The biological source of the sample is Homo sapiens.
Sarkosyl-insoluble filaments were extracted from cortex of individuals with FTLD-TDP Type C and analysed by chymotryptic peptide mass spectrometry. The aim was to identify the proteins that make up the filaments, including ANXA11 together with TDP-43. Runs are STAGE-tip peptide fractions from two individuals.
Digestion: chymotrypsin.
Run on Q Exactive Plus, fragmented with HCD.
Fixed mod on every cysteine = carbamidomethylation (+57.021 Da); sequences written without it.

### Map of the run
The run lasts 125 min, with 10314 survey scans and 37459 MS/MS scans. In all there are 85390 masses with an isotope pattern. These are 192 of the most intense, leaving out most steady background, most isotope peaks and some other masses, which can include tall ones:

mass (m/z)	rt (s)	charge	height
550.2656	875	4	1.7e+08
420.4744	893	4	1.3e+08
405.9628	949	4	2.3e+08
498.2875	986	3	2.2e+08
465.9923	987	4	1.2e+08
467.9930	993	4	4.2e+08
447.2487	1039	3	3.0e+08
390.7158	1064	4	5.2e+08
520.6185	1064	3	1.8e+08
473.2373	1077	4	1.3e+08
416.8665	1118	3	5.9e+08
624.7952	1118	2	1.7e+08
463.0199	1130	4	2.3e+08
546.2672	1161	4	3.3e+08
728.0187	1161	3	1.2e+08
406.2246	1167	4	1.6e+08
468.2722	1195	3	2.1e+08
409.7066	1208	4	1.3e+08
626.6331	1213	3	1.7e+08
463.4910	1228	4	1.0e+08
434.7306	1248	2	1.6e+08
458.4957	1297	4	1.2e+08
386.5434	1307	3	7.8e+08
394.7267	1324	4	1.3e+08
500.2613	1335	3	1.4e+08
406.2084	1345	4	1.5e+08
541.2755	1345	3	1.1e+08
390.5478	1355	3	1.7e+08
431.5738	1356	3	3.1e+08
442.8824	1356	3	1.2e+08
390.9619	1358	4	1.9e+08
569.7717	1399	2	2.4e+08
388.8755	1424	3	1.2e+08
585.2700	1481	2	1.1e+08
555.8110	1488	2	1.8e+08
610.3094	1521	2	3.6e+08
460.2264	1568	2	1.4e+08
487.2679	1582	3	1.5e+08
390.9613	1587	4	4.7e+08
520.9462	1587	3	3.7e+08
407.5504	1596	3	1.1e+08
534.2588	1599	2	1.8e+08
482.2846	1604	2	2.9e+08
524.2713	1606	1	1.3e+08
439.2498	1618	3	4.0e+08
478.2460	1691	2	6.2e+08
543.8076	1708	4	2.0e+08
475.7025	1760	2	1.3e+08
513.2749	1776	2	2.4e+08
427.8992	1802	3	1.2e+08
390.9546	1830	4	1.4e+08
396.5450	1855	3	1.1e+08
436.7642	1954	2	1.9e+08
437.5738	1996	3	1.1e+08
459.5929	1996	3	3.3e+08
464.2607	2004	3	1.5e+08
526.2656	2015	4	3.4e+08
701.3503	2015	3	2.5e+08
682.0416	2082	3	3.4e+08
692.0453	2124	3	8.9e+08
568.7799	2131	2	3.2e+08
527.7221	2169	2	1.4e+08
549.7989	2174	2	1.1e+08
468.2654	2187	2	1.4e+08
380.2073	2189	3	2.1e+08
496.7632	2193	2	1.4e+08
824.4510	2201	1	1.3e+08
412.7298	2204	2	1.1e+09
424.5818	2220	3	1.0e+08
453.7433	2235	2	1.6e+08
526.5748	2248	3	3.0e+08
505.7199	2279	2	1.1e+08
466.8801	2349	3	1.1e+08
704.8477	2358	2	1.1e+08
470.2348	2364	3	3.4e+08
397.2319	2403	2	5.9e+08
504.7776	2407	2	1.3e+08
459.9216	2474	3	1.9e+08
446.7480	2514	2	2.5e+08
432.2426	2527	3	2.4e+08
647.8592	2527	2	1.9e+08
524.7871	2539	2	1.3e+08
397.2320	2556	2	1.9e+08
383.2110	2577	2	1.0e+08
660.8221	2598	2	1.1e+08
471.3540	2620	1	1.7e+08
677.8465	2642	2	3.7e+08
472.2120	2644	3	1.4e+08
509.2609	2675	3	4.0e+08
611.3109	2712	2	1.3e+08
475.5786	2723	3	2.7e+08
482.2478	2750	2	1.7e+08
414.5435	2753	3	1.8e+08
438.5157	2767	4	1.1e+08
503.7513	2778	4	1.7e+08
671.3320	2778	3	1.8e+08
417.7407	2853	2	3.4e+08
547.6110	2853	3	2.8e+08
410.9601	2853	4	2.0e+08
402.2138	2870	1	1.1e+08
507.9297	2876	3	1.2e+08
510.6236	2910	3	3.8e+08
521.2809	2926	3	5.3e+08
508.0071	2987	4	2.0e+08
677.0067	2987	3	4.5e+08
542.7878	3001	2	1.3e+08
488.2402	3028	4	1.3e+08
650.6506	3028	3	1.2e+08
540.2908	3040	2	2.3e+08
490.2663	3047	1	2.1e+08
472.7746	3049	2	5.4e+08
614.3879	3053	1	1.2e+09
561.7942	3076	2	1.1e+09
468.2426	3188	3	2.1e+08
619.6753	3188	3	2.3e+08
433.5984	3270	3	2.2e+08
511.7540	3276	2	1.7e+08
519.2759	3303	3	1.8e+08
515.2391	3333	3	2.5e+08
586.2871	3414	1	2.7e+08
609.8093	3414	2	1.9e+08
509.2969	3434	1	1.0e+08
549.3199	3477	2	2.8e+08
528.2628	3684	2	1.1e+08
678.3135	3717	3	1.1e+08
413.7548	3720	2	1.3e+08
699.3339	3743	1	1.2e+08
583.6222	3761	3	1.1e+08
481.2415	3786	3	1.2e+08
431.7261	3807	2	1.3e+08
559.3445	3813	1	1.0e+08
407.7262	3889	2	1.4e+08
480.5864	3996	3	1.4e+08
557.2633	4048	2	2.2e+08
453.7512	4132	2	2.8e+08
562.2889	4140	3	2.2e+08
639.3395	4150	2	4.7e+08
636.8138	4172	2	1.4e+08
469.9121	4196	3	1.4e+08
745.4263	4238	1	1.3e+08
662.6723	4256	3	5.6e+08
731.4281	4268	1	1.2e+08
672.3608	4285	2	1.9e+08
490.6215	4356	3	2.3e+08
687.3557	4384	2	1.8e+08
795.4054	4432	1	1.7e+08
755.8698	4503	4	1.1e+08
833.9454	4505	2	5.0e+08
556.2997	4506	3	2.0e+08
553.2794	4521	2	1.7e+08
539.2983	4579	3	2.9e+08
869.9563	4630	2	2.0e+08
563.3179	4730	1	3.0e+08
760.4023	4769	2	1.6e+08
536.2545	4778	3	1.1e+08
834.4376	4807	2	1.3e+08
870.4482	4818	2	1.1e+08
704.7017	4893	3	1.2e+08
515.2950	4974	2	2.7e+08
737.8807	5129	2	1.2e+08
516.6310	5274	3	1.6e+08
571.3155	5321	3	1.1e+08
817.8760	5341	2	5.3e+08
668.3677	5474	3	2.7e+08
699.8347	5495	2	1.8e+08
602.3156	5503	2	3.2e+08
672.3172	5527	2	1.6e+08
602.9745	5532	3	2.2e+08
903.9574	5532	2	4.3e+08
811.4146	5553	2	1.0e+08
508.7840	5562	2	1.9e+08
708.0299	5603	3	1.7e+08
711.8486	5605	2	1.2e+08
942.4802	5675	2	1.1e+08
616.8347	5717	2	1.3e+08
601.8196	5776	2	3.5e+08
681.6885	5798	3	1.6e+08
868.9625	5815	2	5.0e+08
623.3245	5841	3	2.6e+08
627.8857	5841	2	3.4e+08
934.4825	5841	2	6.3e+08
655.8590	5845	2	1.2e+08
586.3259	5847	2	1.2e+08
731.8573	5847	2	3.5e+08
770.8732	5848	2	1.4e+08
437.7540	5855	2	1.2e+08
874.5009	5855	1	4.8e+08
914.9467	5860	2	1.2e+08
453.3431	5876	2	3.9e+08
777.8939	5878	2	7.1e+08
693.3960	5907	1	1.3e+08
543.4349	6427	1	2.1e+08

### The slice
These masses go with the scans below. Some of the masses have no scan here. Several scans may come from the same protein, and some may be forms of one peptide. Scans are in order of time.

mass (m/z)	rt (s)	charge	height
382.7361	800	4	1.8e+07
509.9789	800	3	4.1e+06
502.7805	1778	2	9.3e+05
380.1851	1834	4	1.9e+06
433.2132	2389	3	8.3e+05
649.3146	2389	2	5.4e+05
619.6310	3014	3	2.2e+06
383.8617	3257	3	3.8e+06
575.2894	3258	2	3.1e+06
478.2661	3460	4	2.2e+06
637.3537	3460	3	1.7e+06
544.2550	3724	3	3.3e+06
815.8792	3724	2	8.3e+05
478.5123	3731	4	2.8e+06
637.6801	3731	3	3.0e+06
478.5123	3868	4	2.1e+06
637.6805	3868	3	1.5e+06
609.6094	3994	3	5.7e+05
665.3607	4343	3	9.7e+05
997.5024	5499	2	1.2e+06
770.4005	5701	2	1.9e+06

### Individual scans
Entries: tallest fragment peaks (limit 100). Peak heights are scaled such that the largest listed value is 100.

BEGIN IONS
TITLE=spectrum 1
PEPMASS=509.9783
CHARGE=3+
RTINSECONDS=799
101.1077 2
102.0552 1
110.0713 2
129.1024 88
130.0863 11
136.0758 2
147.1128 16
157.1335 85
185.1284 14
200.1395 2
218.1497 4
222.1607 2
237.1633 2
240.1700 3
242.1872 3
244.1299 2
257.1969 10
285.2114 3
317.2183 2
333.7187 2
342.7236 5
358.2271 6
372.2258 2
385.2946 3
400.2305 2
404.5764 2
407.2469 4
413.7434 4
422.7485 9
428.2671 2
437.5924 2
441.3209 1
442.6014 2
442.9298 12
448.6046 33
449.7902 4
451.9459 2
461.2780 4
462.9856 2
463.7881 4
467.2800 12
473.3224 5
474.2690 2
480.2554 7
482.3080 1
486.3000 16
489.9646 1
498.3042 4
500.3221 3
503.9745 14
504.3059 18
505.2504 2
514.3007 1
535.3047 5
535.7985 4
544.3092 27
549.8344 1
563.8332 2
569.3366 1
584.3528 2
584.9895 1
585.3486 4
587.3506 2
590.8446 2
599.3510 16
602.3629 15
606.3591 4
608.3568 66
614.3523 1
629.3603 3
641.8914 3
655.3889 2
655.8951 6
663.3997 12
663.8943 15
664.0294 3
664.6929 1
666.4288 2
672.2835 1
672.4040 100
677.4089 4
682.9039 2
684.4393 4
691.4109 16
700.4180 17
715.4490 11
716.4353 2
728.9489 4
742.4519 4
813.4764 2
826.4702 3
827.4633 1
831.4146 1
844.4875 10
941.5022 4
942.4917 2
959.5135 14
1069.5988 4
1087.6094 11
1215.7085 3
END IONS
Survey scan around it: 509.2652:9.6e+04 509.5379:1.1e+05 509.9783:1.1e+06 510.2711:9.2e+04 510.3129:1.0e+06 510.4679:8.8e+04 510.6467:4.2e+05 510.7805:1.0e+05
Matches: {"AIKKKDELERVAK": "almost certain, 99%"}
Fragment ions: 147.1128: y1, 218.1497: y2, 317.2183: y3, 473.3224: y4, 237.1633: y4 2+, 602.3629: y5, 715.4490: y6, 358.2271: y6 2+, 844.4875: y7, 422.7485: y7 2+, 959.5135: y8, 1087.6094: y9, 544.3092: y9 2+, 1215.7085: y10, 608.3568: y10 2+, 672.4040: y11 2+, 448.6046: y11 3+, 728.9489: y12 2+, 486.3000: y12 3+, 185.1284: b2, 441.3209: b4, 285.2114: b5 2+, 684.4393: b6, 342.7236: b6 2+, 813.4764: b7, 407.2469: b7 2+, 463.7881: b8 2+, 606.3591: b10 2+, 655.8951: b11 2+, 691.4109: b12 2+, 129.1024: y1-H2O, 130.0863: y1-NH3, 200.1395: y2-H2O, 584.3528: y5-H2O, 826.4702: y7-H2O, 827.4633: y7-NH3, 413.7434: y7-H2O 2+, 941.5022: y8-H2O, 942.4917: y8-NH3, 1069.5988: y9-H2O, 535.3047: y9-H2O 2+, 535.7985: y9-NH3 2+, 599.3510: y10-H2O 2+, 663.3997: y11-H2O 2+, 663.8943: y11-NH3 2+, 666.4288: b6-H2O, 333.7187: b6-H2O 2+, 682.9039: b12-NH3 2+, 157.1335: a2, 503.9745: prec-H2O 3+, 504.3059: prec-NH3 3+, 242.1872: int. IK, 244.1299: int. KD, 257.1969: int. KK, 372.2258: int. KKD, 385.2946: int. KKK, 498.3042: int. LERV, 500.3221: int. KKKD, 101.1077: K immonium, 102.0552: E immonium

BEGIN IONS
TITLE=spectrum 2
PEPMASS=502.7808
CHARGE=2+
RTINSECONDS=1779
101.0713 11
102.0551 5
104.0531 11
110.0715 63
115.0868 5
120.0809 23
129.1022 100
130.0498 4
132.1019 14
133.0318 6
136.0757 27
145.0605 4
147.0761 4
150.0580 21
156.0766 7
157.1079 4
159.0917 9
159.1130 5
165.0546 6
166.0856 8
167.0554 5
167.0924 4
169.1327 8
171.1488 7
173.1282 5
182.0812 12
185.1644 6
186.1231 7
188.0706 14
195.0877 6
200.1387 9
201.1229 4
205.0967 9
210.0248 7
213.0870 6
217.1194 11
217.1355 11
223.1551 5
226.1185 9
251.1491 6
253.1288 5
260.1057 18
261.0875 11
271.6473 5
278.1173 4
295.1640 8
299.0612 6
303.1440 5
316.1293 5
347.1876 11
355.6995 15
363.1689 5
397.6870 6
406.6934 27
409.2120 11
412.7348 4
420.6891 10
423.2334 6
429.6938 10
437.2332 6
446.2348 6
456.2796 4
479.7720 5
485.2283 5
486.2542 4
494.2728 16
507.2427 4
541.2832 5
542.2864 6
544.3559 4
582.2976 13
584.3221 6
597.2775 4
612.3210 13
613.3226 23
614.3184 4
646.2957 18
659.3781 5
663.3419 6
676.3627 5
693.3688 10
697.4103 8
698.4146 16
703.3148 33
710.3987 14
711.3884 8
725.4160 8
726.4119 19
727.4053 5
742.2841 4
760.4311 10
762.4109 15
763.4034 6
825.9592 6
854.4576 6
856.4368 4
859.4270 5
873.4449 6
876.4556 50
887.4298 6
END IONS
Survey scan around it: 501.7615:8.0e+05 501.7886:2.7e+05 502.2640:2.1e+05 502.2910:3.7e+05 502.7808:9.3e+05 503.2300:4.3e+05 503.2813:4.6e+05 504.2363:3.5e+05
Matches: {"KNVRPDYL": "almost certain, 99%"}
Fragment ions: 132.1019: y1, 295.1640: y2, 507.2427: y4, 663.3419: y5, 762.4109: y6, 876.4556: y7, 710.3987: b6, 355.6995: b6 2+, 873.4449: b7, 437.2332: b7 2+, 859.4270: y7-NH3, 226.1185: b2-NH3, 693.3688: b6-NH3, 347.1876: b6-NH3 2+, 856.4368: b7-NH3, 136.0757: Y immonium

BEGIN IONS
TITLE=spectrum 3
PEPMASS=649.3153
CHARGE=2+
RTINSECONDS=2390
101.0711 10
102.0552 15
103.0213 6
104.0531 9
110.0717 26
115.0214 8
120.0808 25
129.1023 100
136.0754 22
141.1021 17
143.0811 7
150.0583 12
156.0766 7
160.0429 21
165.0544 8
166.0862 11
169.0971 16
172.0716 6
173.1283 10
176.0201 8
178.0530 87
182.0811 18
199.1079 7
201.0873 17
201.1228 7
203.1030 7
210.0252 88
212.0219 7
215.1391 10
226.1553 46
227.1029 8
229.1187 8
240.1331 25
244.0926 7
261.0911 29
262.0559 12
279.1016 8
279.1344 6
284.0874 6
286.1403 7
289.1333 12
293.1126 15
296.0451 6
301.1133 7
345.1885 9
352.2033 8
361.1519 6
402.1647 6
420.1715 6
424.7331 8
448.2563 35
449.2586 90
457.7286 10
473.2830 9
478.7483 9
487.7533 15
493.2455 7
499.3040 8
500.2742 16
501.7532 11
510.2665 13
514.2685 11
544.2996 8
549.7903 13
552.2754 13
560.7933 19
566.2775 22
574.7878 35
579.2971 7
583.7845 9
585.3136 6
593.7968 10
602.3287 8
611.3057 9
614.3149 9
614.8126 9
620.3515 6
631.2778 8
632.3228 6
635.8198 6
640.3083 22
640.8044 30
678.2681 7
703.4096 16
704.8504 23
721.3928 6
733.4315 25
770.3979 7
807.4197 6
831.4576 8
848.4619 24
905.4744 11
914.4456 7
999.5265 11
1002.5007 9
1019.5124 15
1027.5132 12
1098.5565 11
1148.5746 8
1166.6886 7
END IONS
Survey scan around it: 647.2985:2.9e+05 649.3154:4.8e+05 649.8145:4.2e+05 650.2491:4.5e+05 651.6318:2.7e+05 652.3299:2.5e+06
Matches: {"STRKFLDGNEM": "almost certain, 99%"}
Fragment ions: 150.0583: y1, 279.1016: y2, 678.2681: y6, 345.1885: b3, 473.2830: b4, 620.3515: b5, 733.4315: b6, 848.4619: b7, 424.7331: b7 2+, 905.4744: b8, 1019.5124: b9, 510.2665: b9 2+, 1148.5746: b10, 574.7878: b10 2+, 261.0911: y2-H2O, 1002.5007: b9-NH3, 501.7532: b9-NH3 2+, 566.2775: b10-NH3 2+, 640.3083: prec-H2O 2+, 640.8044: prec-NH3 2+, 286.1403: int. LDG, 301.1133: int. GNE, 102.0552: E immonium, 104.0531: M immonium, 120.0808: F immonium

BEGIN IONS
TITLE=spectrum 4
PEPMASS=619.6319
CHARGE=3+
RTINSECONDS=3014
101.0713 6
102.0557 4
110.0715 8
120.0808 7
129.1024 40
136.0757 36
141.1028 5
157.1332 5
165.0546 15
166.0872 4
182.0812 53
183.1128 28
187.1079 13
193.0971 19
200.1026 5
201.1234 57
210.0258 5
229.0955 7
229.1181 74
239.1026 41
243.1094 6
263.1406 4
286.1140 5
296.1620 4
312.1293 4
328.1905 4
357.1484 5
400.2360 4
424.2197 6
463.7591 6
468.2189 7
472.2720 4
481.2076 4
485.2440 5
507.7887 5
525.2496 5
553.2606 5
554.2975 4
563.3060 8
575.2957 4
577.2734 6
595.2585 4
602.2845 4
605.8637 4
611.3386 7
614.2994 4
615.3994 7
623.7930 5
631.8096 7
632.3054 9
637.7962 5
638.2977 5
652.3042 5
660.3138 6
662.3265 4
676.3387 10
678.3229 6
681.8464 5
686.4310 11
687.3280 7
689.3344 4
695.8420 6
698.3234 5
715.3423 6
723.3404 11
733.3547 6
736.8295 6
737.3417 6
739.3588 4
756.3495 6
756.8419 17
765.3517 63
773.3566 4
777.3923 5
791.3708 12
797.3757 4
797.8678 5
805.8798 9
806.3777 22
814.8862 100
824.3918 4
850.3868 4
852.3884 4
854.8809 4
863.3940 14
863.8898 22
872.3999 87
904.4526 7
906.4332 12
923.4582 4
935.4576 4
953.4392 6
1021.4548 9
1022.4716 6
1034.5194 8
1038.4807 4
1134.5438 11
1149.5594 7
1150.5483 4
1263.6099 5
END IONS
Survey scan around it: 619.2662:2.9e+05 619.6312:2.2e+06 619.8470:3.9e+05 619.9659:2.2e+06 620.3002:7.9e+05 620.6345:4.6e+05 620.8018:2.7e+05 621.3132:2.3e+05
Matches: {"IDVGSRFETEKNNGAGY": "almost certain, 99%"}
Fragment ions: 182.0812: y1, 239.1026: y2, 481.2076: y5, 723.3404: y7, 852.3884: y8, 953.4392: y9, 765.3517: y14 2+, 814.8862: y15 2+, 872.3999: y16 2+, 229.1181: b2, 328.1905: b3, 904.4526: b8, 1134.5438: b10, 468.2189: y9-H2O 2+, 756.3495: y14-H2O 2+, 756.8419: y14-NH3 2+, 805.8798: y15-H2O 2+, 806.3777: y15-NH3 2+, 863.3940: y16-H2O 2+, 863.8898: y16-NH3 2+, 201.1234: a2, 229.0955: int. NN, 243.1094: int. NGA, 286.1140: int. NNG, 102.0557: E immonium, 120.0808: F immonium, 136.0757: Y immonium

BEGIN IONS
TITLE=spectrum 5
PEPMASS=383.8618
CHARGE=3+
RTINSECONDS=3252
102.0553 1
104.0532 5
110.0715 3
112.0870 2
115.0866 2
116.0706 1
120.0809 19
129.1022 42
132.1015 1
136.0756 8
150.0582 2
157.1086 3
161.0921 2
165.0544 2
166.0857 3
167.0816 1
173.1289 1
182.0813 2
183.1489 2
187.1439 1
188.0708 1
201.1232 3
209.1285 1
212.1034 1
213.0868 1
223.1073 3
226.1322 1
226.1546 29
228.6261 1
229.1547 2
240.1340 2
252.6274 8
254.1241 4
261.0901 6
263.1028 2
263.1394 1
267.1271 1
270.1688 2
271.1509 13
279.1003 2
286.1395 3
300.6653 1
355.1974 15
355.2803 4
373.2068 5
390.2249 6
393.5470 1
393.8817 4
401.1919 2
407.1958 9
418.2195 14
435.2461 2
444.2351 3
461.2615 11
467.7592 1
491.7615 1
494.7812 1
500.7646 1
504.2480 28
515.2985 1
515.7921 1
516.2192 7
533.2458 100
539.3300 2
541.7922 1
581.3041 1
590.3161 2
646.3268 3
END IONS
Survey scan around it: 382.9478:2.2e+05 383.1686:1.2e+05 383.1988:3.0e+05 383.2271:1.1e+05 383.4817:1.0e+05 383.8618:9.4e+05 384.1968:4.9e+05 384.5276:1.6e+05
Matches: {"RNFDIPKEM": "almost certain, 99%"}
Fragment ions: 150.0582: y1, 279.1003: y2, 407.1958: y3, 504.2480: y4, 252.6274: y4 2+, 271.1509: b2, 418.2195: b3, 533.2458: b4, 267.1271: b4 2+, 646.3268: b5, 500.7646: b8 2+, 261.0901: y2-H2O, 254.1241: b2-NH3, 401.1919: b3-NH3, 516.2192: b4-NH3, 491.7615: b8-H2O 2+, 390.2249: a3, 226.1546: int. PK, 263.1028: int. FD, 355.1974: int. PKE, 102.0553: E immonium, 104.0532: M immonium, 112.0870: R-NH3 immonium, 120.0809: F immonium

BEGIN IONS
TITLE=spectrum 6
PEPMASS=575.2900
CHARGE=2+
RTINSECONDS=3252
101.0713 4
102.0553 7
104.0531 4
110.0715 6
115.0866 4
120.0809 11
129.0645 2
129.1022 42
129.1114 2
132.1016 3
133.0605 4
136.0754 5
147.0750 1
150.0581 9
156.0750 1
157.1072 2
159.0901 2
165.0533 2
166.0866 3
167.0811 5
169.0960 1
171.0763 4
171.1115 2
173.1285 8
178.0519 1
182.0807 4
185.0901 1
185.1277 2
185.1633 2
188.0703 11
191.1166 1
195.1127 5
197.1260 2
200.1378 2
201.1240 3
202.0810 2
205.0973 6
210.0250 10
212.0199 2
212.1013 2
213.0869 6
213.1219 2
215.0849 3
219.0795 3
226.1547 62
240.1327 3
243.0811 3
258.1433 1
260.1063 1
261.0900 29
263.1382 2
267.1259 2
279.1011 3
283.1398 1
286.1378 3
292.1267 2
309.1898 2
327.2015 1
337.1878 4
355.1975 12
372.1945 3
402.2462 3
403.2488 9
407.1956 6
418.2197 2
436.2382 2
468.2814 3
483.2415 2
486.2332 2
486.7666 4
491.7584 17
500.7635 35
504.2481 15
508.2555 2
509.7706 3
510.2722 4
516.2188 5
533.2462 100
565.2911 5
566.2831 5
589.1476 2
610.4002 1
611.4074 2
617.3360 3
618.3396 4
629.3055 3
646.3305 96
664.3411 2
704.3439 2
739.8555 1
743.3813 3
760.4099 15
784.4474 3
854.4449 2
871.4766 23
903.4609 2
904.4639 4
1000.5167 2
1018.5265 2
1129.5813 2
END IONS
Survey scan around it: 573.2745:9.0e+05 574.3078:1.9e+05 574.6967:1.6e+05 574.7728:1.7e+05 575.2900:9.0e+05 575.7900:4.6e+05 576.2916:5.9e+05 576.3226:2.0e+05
The same neutral mass as scan 5, at another charge and at about the same time. The peaks in common include scan 5's b4, b4 2+, b5, b8 2+, y1, y2, y3 and y4.
Matches: {"RNFDIPKEM": "almost certain, 99%"}
Fragment ions: 150.0581: y1, 279.1011: y2, 407.1956: y3, 504.2481: y4, 617.3360: y5, 418.2197: b3, 533.2462: b4, 267.1259: b4 2+, 646.3305: b5, 743.3813: b6, 372.1945: b6 2+, 871.4766: b7, 436.2382: b7 2+, 1000.5167: b8, 500.7635: b8 2+, 261.0900: y2-H2O, 486.2332: y4-H2O, 516.2188: b4-NH3, 629.3055: b5-NH3, 854.4449: b7-NH3, 491.7584: b8-H2O 2+, 129.1114: a1, 618.3396: a5, 566.2831: prec-H2O 2+, 226.1547: int. PK, 240.1327: int. KE-H2O, 258.1433: int. KE, 337.1878: int. PKE-H2O, 355.1975: int. PKE, 468.2814: int. IPKE, 102.0553: E immonium, 104.0531: M immonium, 120.0809: F immonium

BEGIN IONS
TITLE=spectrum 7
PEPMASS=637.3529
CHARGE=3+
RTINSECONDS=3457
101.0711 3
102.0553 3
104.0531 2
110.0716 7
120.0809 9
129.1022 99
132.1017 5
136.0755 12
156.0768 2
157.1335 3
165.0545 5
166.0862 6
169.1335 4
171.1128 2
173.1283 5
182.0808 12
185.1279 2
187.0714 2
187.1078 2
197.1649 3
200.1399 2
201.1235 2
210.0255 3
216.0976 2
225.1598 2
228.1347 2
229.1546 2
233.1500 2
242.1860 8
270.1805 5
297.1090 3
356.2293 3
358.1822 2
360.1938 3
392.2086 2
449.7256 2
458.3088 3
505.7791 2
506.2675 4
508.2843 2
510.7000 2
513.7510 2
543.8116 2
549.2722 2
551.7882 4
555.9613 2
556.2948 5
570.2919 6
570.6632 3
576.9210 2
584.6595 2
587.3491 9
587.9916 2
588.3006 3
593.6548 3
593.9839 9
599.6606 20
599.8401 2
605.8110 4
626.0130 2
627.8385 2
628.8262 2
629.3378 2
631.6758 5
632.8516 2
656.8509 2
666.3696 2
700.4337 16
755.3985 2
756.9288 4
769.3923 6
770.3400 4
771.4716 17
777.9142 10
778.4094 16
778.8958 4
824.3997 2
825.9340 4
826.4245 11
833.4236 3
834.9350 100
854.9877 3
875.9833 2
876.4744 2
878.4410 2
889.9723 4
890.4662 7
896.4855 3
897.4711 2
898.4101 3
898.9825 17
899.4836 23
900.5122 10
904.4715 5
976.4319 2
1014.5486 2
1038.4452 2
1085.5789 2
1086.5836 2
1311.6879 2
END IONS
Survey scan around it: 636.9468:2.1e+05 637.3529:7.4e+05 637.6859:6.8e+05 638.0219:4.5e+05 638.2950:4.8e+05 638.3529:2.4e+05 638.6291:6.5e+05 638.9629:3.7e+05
Matches: {"IKNSRPEANEALERGLL": "almost certain, 99%"}
Fragment ions: 132.1017: y1, 458.3088: y4, 587.3491: y5, 700.4337: y6, 771.4716: y7, 900.5122: y8, 1014.5486: y9, 1311.6879: y12, 777.9142: y14 2+, 834.9350: y15 2+, 898.9825: y16 2+, 599.6606: y16 3+, 242.1860: b2, 356.2293: b3, 896.4855: b8, 570.2919: b10 2+, 605.8110: b11 2+, 889.9723: b16 2+, 825.9340: y15-H2O 2+, 826.4245: y15-NH3 2+, 890.4662: y16-NH3 2+, 225.1598: b2-NH3, 631.6758: prec-NH3 3+, 157.1335: int. AL-CO, 171.1128: int. GL, 185.1279: int. AL, 358.1822: int. NSR, 102.0553: E immonium, 778.4094: y14 2+ M+1, 899.4836: y16 2+ M+1

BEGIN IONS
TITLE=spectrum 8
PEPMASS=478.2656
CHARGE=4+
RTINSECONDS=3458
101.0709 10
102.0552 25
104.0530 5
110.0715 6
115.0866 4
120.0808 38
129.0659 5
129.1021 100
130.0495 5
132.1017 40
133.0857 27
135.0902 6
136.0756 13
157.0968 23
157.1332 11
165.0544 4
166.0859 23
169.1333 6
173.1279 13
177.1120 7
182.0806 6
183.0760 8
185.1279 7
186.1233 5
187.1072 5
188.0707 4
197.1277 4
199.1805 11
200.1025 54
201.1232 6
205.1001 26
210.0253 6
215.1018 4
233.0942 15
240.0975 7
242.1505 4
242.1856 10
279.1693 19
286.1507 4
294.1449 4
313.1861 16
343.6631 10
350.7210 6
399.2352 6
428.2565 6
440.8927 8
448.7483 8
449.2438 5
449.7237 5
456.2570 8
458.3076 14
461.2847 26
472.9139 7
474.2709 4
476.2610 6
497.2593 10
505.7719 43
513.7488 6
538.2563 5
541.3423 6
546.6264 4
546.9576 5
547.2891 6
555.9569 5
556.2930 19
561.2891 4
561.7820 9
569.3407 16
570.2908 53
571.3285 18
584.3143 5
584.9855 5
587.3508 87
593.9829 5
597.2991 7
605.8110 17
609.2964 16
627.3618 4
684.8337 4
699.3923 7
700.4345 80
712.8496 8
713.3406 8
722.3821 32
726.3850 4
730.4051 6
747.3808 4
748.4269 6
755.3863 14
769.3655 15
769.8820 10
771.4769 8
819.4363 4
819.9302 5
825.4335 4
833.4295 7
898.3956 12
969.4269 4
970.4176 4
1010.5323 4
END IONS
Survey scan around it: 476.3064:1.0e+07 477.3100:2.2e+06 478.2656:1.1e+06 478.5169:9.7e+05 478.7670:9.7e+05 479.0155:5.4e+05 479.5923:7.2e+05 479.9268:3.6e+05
The same neutral mass as scan 7, at another charge and at about the same time. Shared peaks include scan 7's b2, b10 2+, b11 2+, y1, y4, y5, y6 and y7.
Matches: {"IKNSRPEANEALERGLL": "almost certain, 98%"}
Fragment ions: 132.1017: y1, 458.3076: y4, 587.3508: y5, 700.4345: y6, 350.7210: y6 2+, 771.4769: y7, 242.1856: b2, 448.7483: b8 2+, 1010.5323: b9, 505.7719: b9 2+, 570.2908: b10 2+, 605.8110: b11 2+, 833.4295: b15 2+, 555.9569: b15 3+, 569.3407: y5-H2O, 497.2593: b9-NH3 2+, 561.2891: b10-H2O 2+, 561.7820: b10-NH3 2+, 597.2991: b11-NH3 2+, 399.2352: int. LER, 456.2570: int. LERG, 102.0552: E immonium

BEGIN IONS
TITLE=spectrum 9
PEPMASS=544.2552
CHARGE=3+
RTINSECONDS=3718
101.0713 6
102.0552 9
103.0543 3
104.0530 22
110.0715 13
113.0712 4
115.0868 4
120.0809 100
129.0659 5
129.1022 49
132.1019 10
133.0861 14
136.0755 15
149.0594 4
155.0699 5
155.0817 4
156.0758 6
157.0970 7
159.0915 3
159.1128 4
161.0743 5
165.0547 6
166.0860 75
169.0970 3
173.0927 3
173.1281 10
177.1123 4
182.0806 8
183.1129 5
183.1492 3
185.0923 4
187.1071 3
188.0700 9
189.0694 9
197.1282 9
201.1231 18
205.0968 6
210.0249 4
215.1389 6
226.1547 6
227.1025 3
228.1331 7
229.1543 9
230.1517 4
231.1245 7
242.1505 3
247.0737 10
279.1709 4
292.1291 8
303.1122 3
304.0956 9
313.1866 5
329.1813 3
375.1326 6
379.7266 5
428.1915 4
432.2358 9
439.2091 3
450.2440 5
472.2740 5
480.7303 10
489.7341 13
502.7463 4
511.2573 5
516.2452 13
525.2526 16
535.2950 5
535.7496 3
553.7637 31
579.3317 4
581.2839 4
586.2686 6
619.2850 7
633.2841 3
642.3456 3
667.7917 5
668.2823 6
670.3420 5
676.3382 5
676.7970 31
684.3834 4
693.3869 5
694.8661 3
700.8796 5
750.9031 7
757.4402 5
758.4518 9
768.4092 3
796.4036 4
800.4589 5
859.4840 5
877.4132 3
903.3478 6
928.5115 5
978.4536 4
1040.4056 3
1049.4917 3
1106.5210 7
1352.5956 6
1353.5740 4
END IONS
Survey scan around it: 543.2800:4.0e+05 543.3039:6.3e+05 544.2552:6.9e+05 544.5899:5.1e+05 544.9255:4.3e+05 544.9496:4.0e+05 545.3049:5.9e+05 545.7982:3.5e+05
Matches: {"SPKHPESNTAGMDIF": "almost certain, 99%"}
Fragment ions: 166.0860: y1, 279.1709: y2, 185.0923: b2, 313.1866: b3, 157.0970: b3 2+, 450.2440: b4, 676.3382: b6, 877.4132: b8, 439.2091: b8 2+, 978.4536: b9, 489.7341: b9 2+, 1049.4917: b10, 525.2526: b10 2+, 1106.5210: b11, 553.7637: b11 2+, 619.2850: b12 2+, 1352.5956: b13, 676.7970: b13 2+, 432.2358: b4-H2O, 480.7303: b9-H2O 2+, 516.2452: b10-H2O 2+, 667.7917: b13-H2O 2+, 668.2823: b13-NH3 2+, 101.0713: int. AG-CO, 129.0659: int. AG, 155.0817: int. TA-H2O, 161.0743: int. GM-CO, 173.0927: int. TA, 189.0694: int. GM, 226.1547: int. PK, 227.1025: int. PE, 247.0737: int. MD, 304.0956: int. GMD, 375.1326: int. AGMD, 102.0552: E immonium, 104.0530: M immonium, 110.0715: H immonium, 120.0809: F immonium

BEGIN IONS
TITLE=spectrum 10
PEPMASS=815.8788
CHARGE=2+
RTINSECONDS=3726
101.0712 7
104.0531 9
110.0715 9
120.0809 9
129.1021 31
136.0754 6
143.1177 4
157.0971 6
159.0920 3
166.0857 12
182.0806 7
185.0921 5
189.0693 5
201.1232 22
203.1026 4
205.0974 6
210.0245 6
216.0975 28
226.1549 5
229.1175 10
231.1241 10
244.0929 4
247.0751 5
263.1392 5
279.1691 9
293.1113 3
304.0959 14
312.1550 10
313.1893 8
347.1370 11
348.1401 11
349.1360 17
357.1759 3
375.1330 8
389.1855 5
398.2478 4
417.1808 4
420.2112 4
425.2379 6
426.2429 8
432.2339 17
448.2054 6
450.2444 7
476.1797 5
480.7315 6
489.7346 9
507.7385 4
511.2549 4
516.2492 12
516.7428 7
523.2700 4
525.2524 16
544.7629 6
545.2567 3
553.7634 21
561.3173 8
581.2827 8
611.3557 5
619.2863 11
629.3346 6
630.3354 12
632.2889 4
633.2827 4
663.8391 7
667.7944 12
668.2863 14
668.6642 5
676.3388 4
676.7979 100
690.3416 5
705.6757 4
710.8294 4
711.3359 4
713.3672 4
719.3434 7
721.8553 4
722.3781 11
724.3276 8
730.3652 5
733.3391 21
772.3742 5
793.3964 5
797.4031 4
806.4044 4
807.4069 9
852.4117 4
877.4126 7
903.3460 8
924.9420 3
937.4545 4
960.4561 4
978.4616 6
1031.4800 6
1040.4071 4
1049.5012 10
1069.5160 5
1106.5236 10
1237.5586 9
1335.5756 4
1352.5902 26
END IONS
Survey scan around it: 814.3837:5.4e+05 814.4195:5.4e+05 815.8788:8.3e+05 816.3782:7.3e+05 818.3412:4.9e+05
Same neutral mass as scan 9, in a different charge state and at about the same time. Shared peaks include that scan's b10 2+, b11, b11 2+, b12 2+, b13, b13 2+, y1 and y2.
Matches: {"SPKHPESNTAGMDIF": "almost certain, 99%"}
Fragment ions: 166.0857: y1, 279.1691: y2, 185.0921: b2, 313.1893: b3, 450.2444: b4, 676.3388: b6, 877.4126: b8, 978.4616: b9, 489.7346: b9 2+, 1049.5012: b10, 525.2524: b10 2+, 1106.5236: b11, 553.7634: b11 2+, 1237.5586: b12, 619.2863: b12 2+, 1352.5902: b13, 676.7979: b13 2+, 733.3391: b14 2+, 432.2339: b4-H2O, 960.4561: b9-H2O, 480.7315: b9-H2O 2+, 1031.4800: b10-H2O, 516.2492: b10-H2O 2+, 516.7428: b10-NH3 2+, 544.7629: b11-H2O 2+, 545.2567: b11-NH3 2+, 667.7944: b13-H2O 2+, 668.2863: b13-NH3 2+, 724.3276: b14-H2O 2+, 157.0971: a2, 189.0693: int. GM, 201.1232: int. DI-CO, 216.0975: int. NT, 226.1549: int. PK, 229.1175: int. DI, 247.0751: int. MD, 304.0959: int. GMD, 375.1330: int. AGMD, 417.1808: int. GMDI, 104.0531: M immonium, 110.0715: H immonium, 120.0809: F immonium

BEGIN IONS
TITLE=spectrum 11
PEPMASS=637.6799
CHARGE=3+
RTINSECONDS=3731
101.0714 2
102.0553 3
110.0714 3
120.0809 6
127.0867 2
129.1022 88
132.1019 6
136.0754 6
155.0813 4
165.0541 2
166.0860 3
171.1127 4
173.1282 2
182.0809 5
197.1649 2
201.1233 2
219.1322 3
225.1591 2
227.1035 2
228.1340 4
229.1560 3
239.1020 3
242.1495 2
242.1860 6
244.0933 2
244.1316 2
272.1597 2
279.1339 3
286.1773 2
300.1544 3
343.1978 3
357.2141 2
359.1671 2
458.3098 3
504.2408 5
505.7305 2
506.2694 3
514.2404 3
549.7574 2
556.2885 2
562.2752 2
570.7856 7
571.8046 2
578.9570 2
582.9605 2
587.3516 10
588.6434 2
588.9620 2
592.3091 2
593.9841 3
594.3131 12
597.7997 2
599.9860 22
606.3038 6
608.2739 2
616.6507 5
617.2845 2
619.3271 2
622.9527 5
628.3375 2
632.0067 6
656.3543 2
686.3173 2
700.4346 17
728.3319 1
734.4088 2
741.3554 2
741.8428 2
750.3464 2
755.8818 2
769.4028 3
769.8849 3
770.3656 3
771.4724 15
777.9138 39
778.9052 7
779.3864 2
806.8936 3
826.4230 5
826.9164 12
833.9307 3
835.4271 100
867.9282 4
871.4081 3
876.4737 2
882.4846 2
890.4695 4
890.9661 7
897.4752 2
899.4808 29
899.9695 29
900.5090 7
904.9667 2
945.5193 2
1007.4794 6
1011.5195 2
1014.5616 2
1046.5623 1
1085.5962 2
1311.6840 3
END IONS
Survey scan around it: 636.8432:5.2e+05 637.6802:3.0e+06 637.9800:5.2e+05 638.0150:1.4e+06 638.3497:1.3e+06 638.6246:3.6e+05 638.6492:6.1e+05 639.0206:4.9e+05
Relative to scan 7, this peptide measures about 0.98 Da heavier. Shared peaks include that scan's y4, y5, y6, y7, y8, y9, y12 and y14 2+. Shifted by that mass, divided by the ion's charge: scan 7's b3 to 357.2141, b8 to 897.4752, b10 2+ to 570.7856, b11 2+ to 606.3038, b16 2+ to 890.4695.
Matches: {"IKN(+0.98)SRPEANEALERGLL": "almost certain, 99%"}
Fragment ions: 132.1019: y1, 458.3098: y4, 587.3516: y5, 700.4346: y6, 771.4724: y7, 900.5090: y8, 1014.5616: y9, 1085.5962: y10, 1311.6840: y12, 656.3543: y12 2+, 734.4088: y13 2+, 777.9138: y14 2+, 835.4271: y15 2+, 899.4808: y16 2+, 599.9860: y16 3+, 242.1860: b2, 357.2141: b3, 897.4752: b8, 1011.5195: b9, 506.2694: b9 2+, 570.7856: b10 2+, 606.3038: b11 2+, 833.9307: b15 2+, 890.4695: b16 2+, 769.4028: y14-NH3 2+, 826.4230: y15-H2O 2+, 826.9164: y15-NH3 2+, 890.9661: y16-NH3 2+, 225.1591: b2-NH3, 562.2752: b10-NH3 2+, 632.0067: prec-NH3 3+, 171.1127: int. GL, 227.1035: int. PE, 244.0933: int. NE, 244.1316: int. KN(+0.98), 359.1671: int. N(+0.98)SR, 102.0553: E immonium

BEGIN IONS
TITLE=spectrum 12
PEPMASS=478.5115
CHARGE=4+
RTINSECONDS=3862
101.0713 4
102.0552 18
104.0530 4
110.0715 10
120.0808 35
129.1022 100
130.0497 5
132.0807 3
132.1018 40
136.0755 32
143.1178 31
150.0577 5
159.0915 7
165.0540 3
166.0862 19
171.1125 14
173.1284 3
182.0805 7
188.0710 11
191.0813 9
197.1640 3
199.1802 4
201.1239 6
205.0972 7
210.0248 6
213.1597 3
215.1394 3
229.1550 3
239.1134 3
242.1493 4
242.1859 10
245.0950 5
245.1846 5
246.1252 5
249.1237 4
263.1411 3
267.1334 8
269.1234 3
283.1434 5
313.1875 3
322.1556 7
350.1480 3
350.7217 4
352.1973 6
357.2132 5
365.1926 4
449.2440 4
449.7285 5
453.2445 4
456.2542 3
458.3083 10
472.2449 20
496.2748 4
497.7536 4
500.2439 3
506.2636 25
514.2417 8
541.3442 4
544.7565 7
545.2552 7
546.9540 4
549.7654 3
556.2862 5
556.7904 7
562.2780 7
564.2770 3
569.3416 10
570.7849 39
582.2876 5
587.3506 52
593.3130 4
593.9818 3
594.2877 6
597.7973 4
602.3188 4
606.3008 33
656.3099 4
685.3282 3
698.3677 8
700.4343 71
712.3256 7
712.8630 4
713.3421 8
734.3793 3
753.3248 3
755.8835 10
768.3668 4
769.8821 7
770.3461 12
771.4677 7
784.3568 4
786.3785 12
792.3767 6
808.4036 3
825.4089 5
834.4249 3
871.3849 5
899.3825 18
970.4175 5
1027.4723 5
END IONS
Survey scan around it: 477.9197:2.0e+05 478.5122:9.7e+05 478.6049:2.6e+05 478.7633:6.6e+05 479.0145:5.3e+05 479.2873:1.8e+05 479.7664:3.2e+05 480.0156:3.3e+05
Same neutral mass as scan 11, at another charge, but 2 min later. The peaks in common include that scan's b9 2+, b10 2+, b11 2+, y1, y4, y5, y6 and y7.
Matches: {"IKN(+0.98)SRPEANEALERGLL": "highly likely, 95%"}
Fragment ions: 132.1018: y1, 245.1846: y2, 458.3083: y4, 587.3506: y5, 700.4343: y6, 350.7217: y6 2+, 771.4677: y7, 242.1859: b2, 357.2132: b3, 449.2440: b8 2+, 506.2636: b9 2+, 570.7849: b10 2+, 606.3008: b11 2+, 556.2862: b15 3+, 593.9818: b16 3+, 569.3416: y5-H2O, 497.7536: b9-NH3 2+, 825.4089: b15-NH3 2+, 456.2542: int. LERG, 102.0552: E immonium

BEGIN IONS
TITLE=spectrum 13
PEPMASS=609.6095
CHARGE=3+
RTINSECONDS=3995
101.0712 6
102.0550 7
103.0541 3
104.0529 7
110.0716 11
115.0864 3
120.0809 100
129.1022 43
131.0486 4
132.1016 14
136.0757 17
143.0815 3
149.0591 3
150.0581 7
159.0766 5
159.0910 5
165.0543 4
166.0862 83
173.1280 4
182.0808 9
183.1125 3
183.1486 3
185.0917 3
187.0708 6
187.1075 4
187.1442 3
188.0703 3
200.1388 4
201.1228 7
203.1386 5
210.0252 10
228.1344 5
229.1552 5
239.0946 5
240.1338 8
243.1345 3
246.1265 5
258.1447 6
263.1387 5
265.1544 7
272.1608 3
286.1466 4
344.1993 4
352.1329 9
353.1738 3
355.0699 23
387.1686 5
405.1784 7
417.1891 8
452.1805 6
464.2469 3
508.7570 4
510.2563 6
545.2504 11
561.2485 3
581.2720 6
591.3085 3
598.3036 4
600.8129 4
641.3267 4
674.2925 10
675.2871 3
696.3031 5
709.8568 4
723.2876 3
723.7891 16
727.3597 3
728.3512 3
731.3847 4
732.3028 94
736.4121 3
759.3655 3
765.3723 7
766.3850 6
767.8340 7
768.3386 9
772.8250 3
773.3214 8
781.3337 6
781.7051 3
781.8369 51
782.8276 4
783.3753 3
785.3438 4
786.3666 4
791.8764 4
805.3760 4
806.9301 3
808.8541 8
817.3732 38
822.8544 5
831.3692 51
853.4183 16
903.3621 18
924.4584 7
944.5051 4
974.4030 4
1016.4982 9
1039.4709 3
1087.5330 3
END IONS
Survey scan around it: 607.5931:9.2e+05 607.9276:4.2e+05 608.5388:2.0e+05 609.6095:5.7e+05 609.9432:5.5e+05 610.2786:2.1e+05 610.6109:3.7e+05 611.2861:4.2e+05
Matches: {"REMQENDASMRDVVF": "almost certain, 99%"}
Fragment ions: 166.0862: y1, 265.1544: y2, 766.3850: y6, 853.4183: y7, 924.4584: y8, 1039.4709: y9, 286.1466: b2, 417.1891: b3, 545.2504: b4, 674.2925: b5, 903.3621: b7, 452.1805: b7 2+, 974.4030: b8, 732.3028: b12 2+, 781.8369: b13 2+, 831.3692: b14 2+, 723.2876: b12-H2O 2+, 723.7891: b12-NH3 2+, 772.8250: b13-H2O 2+, 773.3214: b13-NH3 2+, 822.8544: b14-NH3 2+, 159.0766: int. AS, 187.0708: int. DA, 101.0712: Q immonium, 102.0550: E immonium, 104.0529: M immonium, 120.0809: F immonium

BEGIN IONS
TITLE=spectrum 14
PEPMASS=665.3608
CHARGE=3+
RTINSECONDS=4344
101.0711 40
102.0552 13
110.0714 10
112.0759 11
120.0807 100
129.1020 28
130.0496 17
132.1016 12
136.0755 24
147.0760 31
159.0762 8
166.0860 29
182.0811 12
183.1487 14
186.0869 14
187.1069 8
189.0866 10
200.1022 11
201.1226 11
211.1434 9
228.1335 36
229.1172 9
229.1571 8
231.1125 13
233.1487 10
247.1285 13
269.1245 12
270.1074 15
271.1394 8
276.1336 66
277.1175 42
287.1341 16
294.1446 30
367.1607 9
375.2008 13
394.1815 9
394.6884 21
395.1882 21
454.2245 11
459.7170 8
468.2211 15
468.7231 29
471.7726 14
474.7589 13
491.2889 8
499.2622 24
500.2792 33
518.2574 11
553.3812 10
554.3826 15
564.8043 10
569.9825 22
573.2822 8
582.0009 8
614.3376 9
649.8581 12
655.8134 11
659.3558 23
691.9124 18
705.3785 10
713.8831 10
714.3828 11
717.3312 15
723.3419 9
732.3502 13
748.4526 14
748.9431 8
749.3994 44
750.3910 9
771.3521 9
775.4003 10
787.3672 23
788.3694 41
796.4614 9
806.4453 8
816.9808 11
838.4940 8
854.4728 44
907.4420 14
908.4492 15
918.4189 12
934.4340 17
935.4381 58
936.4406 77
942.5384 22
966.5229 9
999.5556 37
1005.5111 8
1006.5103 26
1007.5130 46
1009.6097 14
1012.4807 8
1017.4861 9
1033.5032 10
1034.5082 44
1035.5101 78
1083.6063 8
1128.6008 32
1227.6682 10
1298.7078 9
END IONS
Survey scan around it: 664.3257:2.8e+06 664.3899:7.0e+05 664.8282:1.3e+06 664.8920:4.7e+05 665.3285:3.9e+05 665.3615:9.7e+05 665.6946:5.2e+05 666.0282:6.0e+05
Matches: {"QGTPLAQAVEGPSENVRKL": "almost certain, 99%"}
Fragment ions: 132.1016: y1, 942.5384: y8, 471.7726: y8 2+, 999.5556: y9, 500.2792: y9 2+, 1128.6008: y10, 564.8043: y10 2+, 1227.6682: y11, 614.3376: y11 2+, 1298.7078: y12, 649.8581: y12 2+, 713.8831: y13 2+, 749.3994: y14 2+, 854.4728: y16 2+, 569.9825: y16 3+, 186.0869: b2, 287.1341: b3, 705.3785: y13-NH3 2+, 269.1245: b3-H2O, 270.1074: b3-NH3, 367.1607: b4-NH3, 1035.5101: b11-NH3, 101.0711: a1, 659.3558: prec-H2O 3+, 271.1394: int. AQA, 499.2622: int. ENVR, 102.0552: E immonium, 714.3828: y13 2+ M+1

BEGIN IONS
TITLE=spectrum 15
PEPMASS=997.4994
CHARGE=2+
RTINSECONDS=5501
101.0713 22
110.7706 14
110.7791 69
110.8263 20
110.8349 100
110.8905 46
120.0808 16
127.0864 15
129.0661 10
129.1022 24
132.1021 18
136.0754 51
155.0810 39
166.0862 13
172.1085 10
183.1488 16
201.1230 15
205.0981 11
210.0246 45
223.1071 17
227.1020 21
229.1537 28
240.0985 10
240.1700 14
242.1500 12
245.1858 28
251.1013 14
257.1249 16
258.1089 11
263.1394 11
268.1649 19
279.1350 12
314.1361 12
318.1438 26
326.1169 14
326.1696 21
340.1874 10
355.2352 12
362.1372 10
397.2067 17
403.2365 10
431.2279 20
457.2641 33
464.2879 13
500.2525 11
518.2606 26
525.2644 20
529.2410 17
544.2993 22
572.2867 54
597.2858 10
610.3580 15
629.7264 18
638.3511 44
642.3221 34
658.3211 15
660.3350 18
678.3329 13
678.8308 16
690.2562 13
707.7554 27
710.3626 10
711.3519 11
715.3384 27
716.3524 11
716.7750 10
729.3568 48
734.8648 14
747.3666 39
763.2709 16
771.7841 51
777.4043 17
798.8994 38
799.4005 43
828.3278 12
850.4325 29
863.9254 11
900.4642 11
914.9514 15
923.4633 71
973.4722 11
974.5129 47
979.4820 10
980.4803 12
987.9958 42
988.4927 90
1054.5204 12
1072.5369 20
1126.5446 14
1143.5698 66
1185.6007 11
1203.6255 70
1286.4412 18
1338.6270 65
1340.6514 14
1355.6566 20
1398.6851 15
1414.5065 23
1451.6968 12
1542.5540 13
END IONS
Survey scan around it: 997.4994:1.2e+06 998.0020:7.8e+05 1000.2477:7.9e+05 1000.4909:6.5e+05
Matches: {"GPIEQLPDYNRIRSGMF as its M+1 isotope": "almost certain, 98%"}
Fragment ions: 166.0862: y1, 597.2858: y5, 710.3626: y6, 1143.5698: y9, 572.2867: y9 2+, 1355.6566: y11, 678.3329: y11 2+, 734.8648: y12 2+, 798.8994: y13 2+, 155.0810: b2, 268.1649: b3, 397.2067: b4, 525.2644: b5, 638.3511: b6, 850.4325: b8, 642.3221: b11 2+, 1126.5446: y9-NH3, 1338.6270: y11-NH3, 1451.6968: y12-NH3, 127.0864: a2, 240.1700: a3, 610.3580: a6, 987.9958: prec-H2O 2+, 988.4927: prec-NH3 2+, 326.1696: int. LPD, 340.1874: int. PIE, 101.0713: Q immonium, 120.0808: F immonium, 136.0754: Y immonium, 678.8308: y11 2+ M+1, 799.4005: y13 2+ M+1

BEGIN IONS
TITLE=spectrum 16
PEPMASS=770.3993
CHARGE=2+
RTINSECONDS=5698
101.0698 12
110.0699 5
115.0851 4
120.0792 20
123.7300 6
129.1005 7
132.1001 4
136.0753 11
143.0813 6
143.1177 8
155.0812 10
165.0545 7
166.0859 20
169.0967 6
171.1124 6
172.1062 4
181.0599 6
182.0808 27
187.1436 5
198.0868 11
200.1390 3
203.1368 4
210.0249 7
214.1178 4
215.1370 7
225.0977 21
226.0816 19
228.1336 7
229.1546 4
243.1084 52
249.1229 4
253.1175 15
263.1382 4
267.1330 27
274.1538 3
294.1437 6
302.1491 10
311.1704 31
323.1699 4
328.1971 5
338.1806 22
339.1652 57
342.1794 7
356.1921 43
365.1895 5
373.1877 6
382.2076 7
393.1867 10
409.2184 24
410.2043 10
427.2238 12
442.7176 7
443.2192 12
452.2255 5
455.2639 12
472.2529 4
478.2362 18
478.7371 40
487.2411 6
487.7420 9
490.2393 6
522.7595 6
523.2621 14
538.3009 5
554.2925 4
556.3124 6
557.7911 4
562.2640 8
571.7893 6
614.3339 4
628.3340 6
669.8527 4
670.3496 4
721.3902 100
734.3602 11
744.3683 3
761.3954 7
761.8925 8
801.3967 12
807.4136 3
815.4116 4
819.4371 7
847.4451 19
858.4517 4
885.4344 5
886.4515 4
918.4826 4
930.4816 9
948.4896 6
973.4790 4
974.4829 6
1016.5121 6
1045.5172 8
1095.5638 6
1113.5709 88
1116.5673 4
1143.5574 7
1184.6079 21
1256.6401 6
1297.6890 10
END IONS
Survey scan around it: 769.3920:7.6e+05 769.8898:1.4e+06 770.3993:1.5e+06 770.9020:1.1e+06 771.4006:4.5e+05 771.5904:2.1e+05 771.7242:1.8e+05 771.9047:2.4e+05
Matches: {"QNLAPGTHPPFITF": "almost certain, 99%"}
Fragment ions: 166.0859: y1, 267.1330: y2, 721.3902: y6, 858.4517: y7, 1016.5121: y9, 1113.5709: y10, 1184.6079: y11, 1297.6890: y12, 243.1084: b2, 356.1921: b3, 410.2043: b8 2+, 249.1229: y2-H2O, 1095.5638: y10-H2O, 225.0977: b2-H2O, 226.0816: b2-NH3, 338.1806: b3-H2O, 339.1652: b3-NH3, 409.2184: b4-H2O, 801.3967: b8-H2O, 1143.5574: b11-NH3, 571.7893: b11-H2O 2+, 1256.6401: b12-NH3, 628.3340: b12-H2O 2+, 101.0698: a1, 328.1971: a3, 761.3954: prec-H2O 2+, 761.8925: prec-NH3 2+, 155.0812: int. PG, 169.0967: int. AP, 187.1436: int. IT-CO, 200.1390: int. NL-CO, 215.1370: int. IT, 228.1336: int. NL, 342.1794: int. PPF, 393.1867: int. PGTH, 455.2639: int. PPFI, 490.2393: int. PGTHP, 556.3124: int. PPFIT, 110.0699: H immonium, 120.0792: F immonium

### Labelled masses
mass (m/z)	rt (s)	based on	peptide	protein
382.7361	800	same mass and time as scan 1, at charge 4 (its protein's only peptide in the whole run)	AIKKKDELERVAK	RPS5 (rests on one peptide)
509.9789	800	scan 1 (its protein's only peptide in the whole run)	AIKKKDELERVAK	RPS5 (rests on one peptide)
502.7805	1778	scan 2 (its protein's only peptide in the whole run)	KNVRPDYL	SOD2 (rests on one peptide)
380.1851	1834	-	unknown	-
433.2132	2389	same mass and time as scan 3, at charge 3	STRKFLDGNEM	CLIC4
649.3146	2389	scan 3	STRKFLDGNEM	CLIC4
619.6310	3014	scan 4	IDVGSRFETEKNNGAGY	UQCRC1
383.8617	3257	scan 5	RNFDIPKEM	CLIC4
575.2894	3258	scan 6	RNFDIPKEM	CLIC4
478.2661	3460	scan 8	IKNSRPEANEALERGLL	CLIC4
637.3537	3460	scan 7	IKNSRPEANEALERGLL	CLIC4
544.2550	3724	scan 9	SPKHPESNTAGMDIF	CLIC4
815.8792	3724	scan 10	SPKHPESNTAGMDIF	CLIC4
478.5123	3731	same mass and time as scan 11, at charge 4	IKN(+0.98)SRPEANEALERGLL	CLIC4
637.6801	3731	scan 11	IKN(+0.98)SRPEANEALERGLL	CLIC4
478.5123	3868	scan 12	IKN(+0.98)SRPEANEALERGLL	CLIC4
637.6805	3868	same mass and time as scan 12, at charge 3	IKN(+0.98)SRPEANEALERGLL	CLIC4
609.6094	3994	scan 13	REMQENDASMRDVVF	UQCRC1
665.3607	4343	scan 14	QGTPLAQAVEGPSENVRKL	UQCRC1
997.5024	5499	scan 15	GPIEQLPDYNRIRSGMF as its M+1 isotope	UQCRC1
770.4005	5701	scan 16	QNLAPGTHPPFITF	CLIC4

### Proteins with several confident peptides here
- Scans 3, 5, 6, 7, 8, 9, 10, 11, 12 and 16: 5 peptides of Chloride intracellular channel protein 4 (CLIC4, Q9Y696). These scans cover residues 67-80, 108-122, 129-145, 174-184 and 206-214 of its 253 residues.
- Scans 4, 13, 14 and 15: 4 peptides of Cytochrome b-c1 complex subunit 1, mitochondrial (UQCRC1, P31930). These scans cover residues 75-91, 170-184, 193-211 and 460-476 of its 480 residues.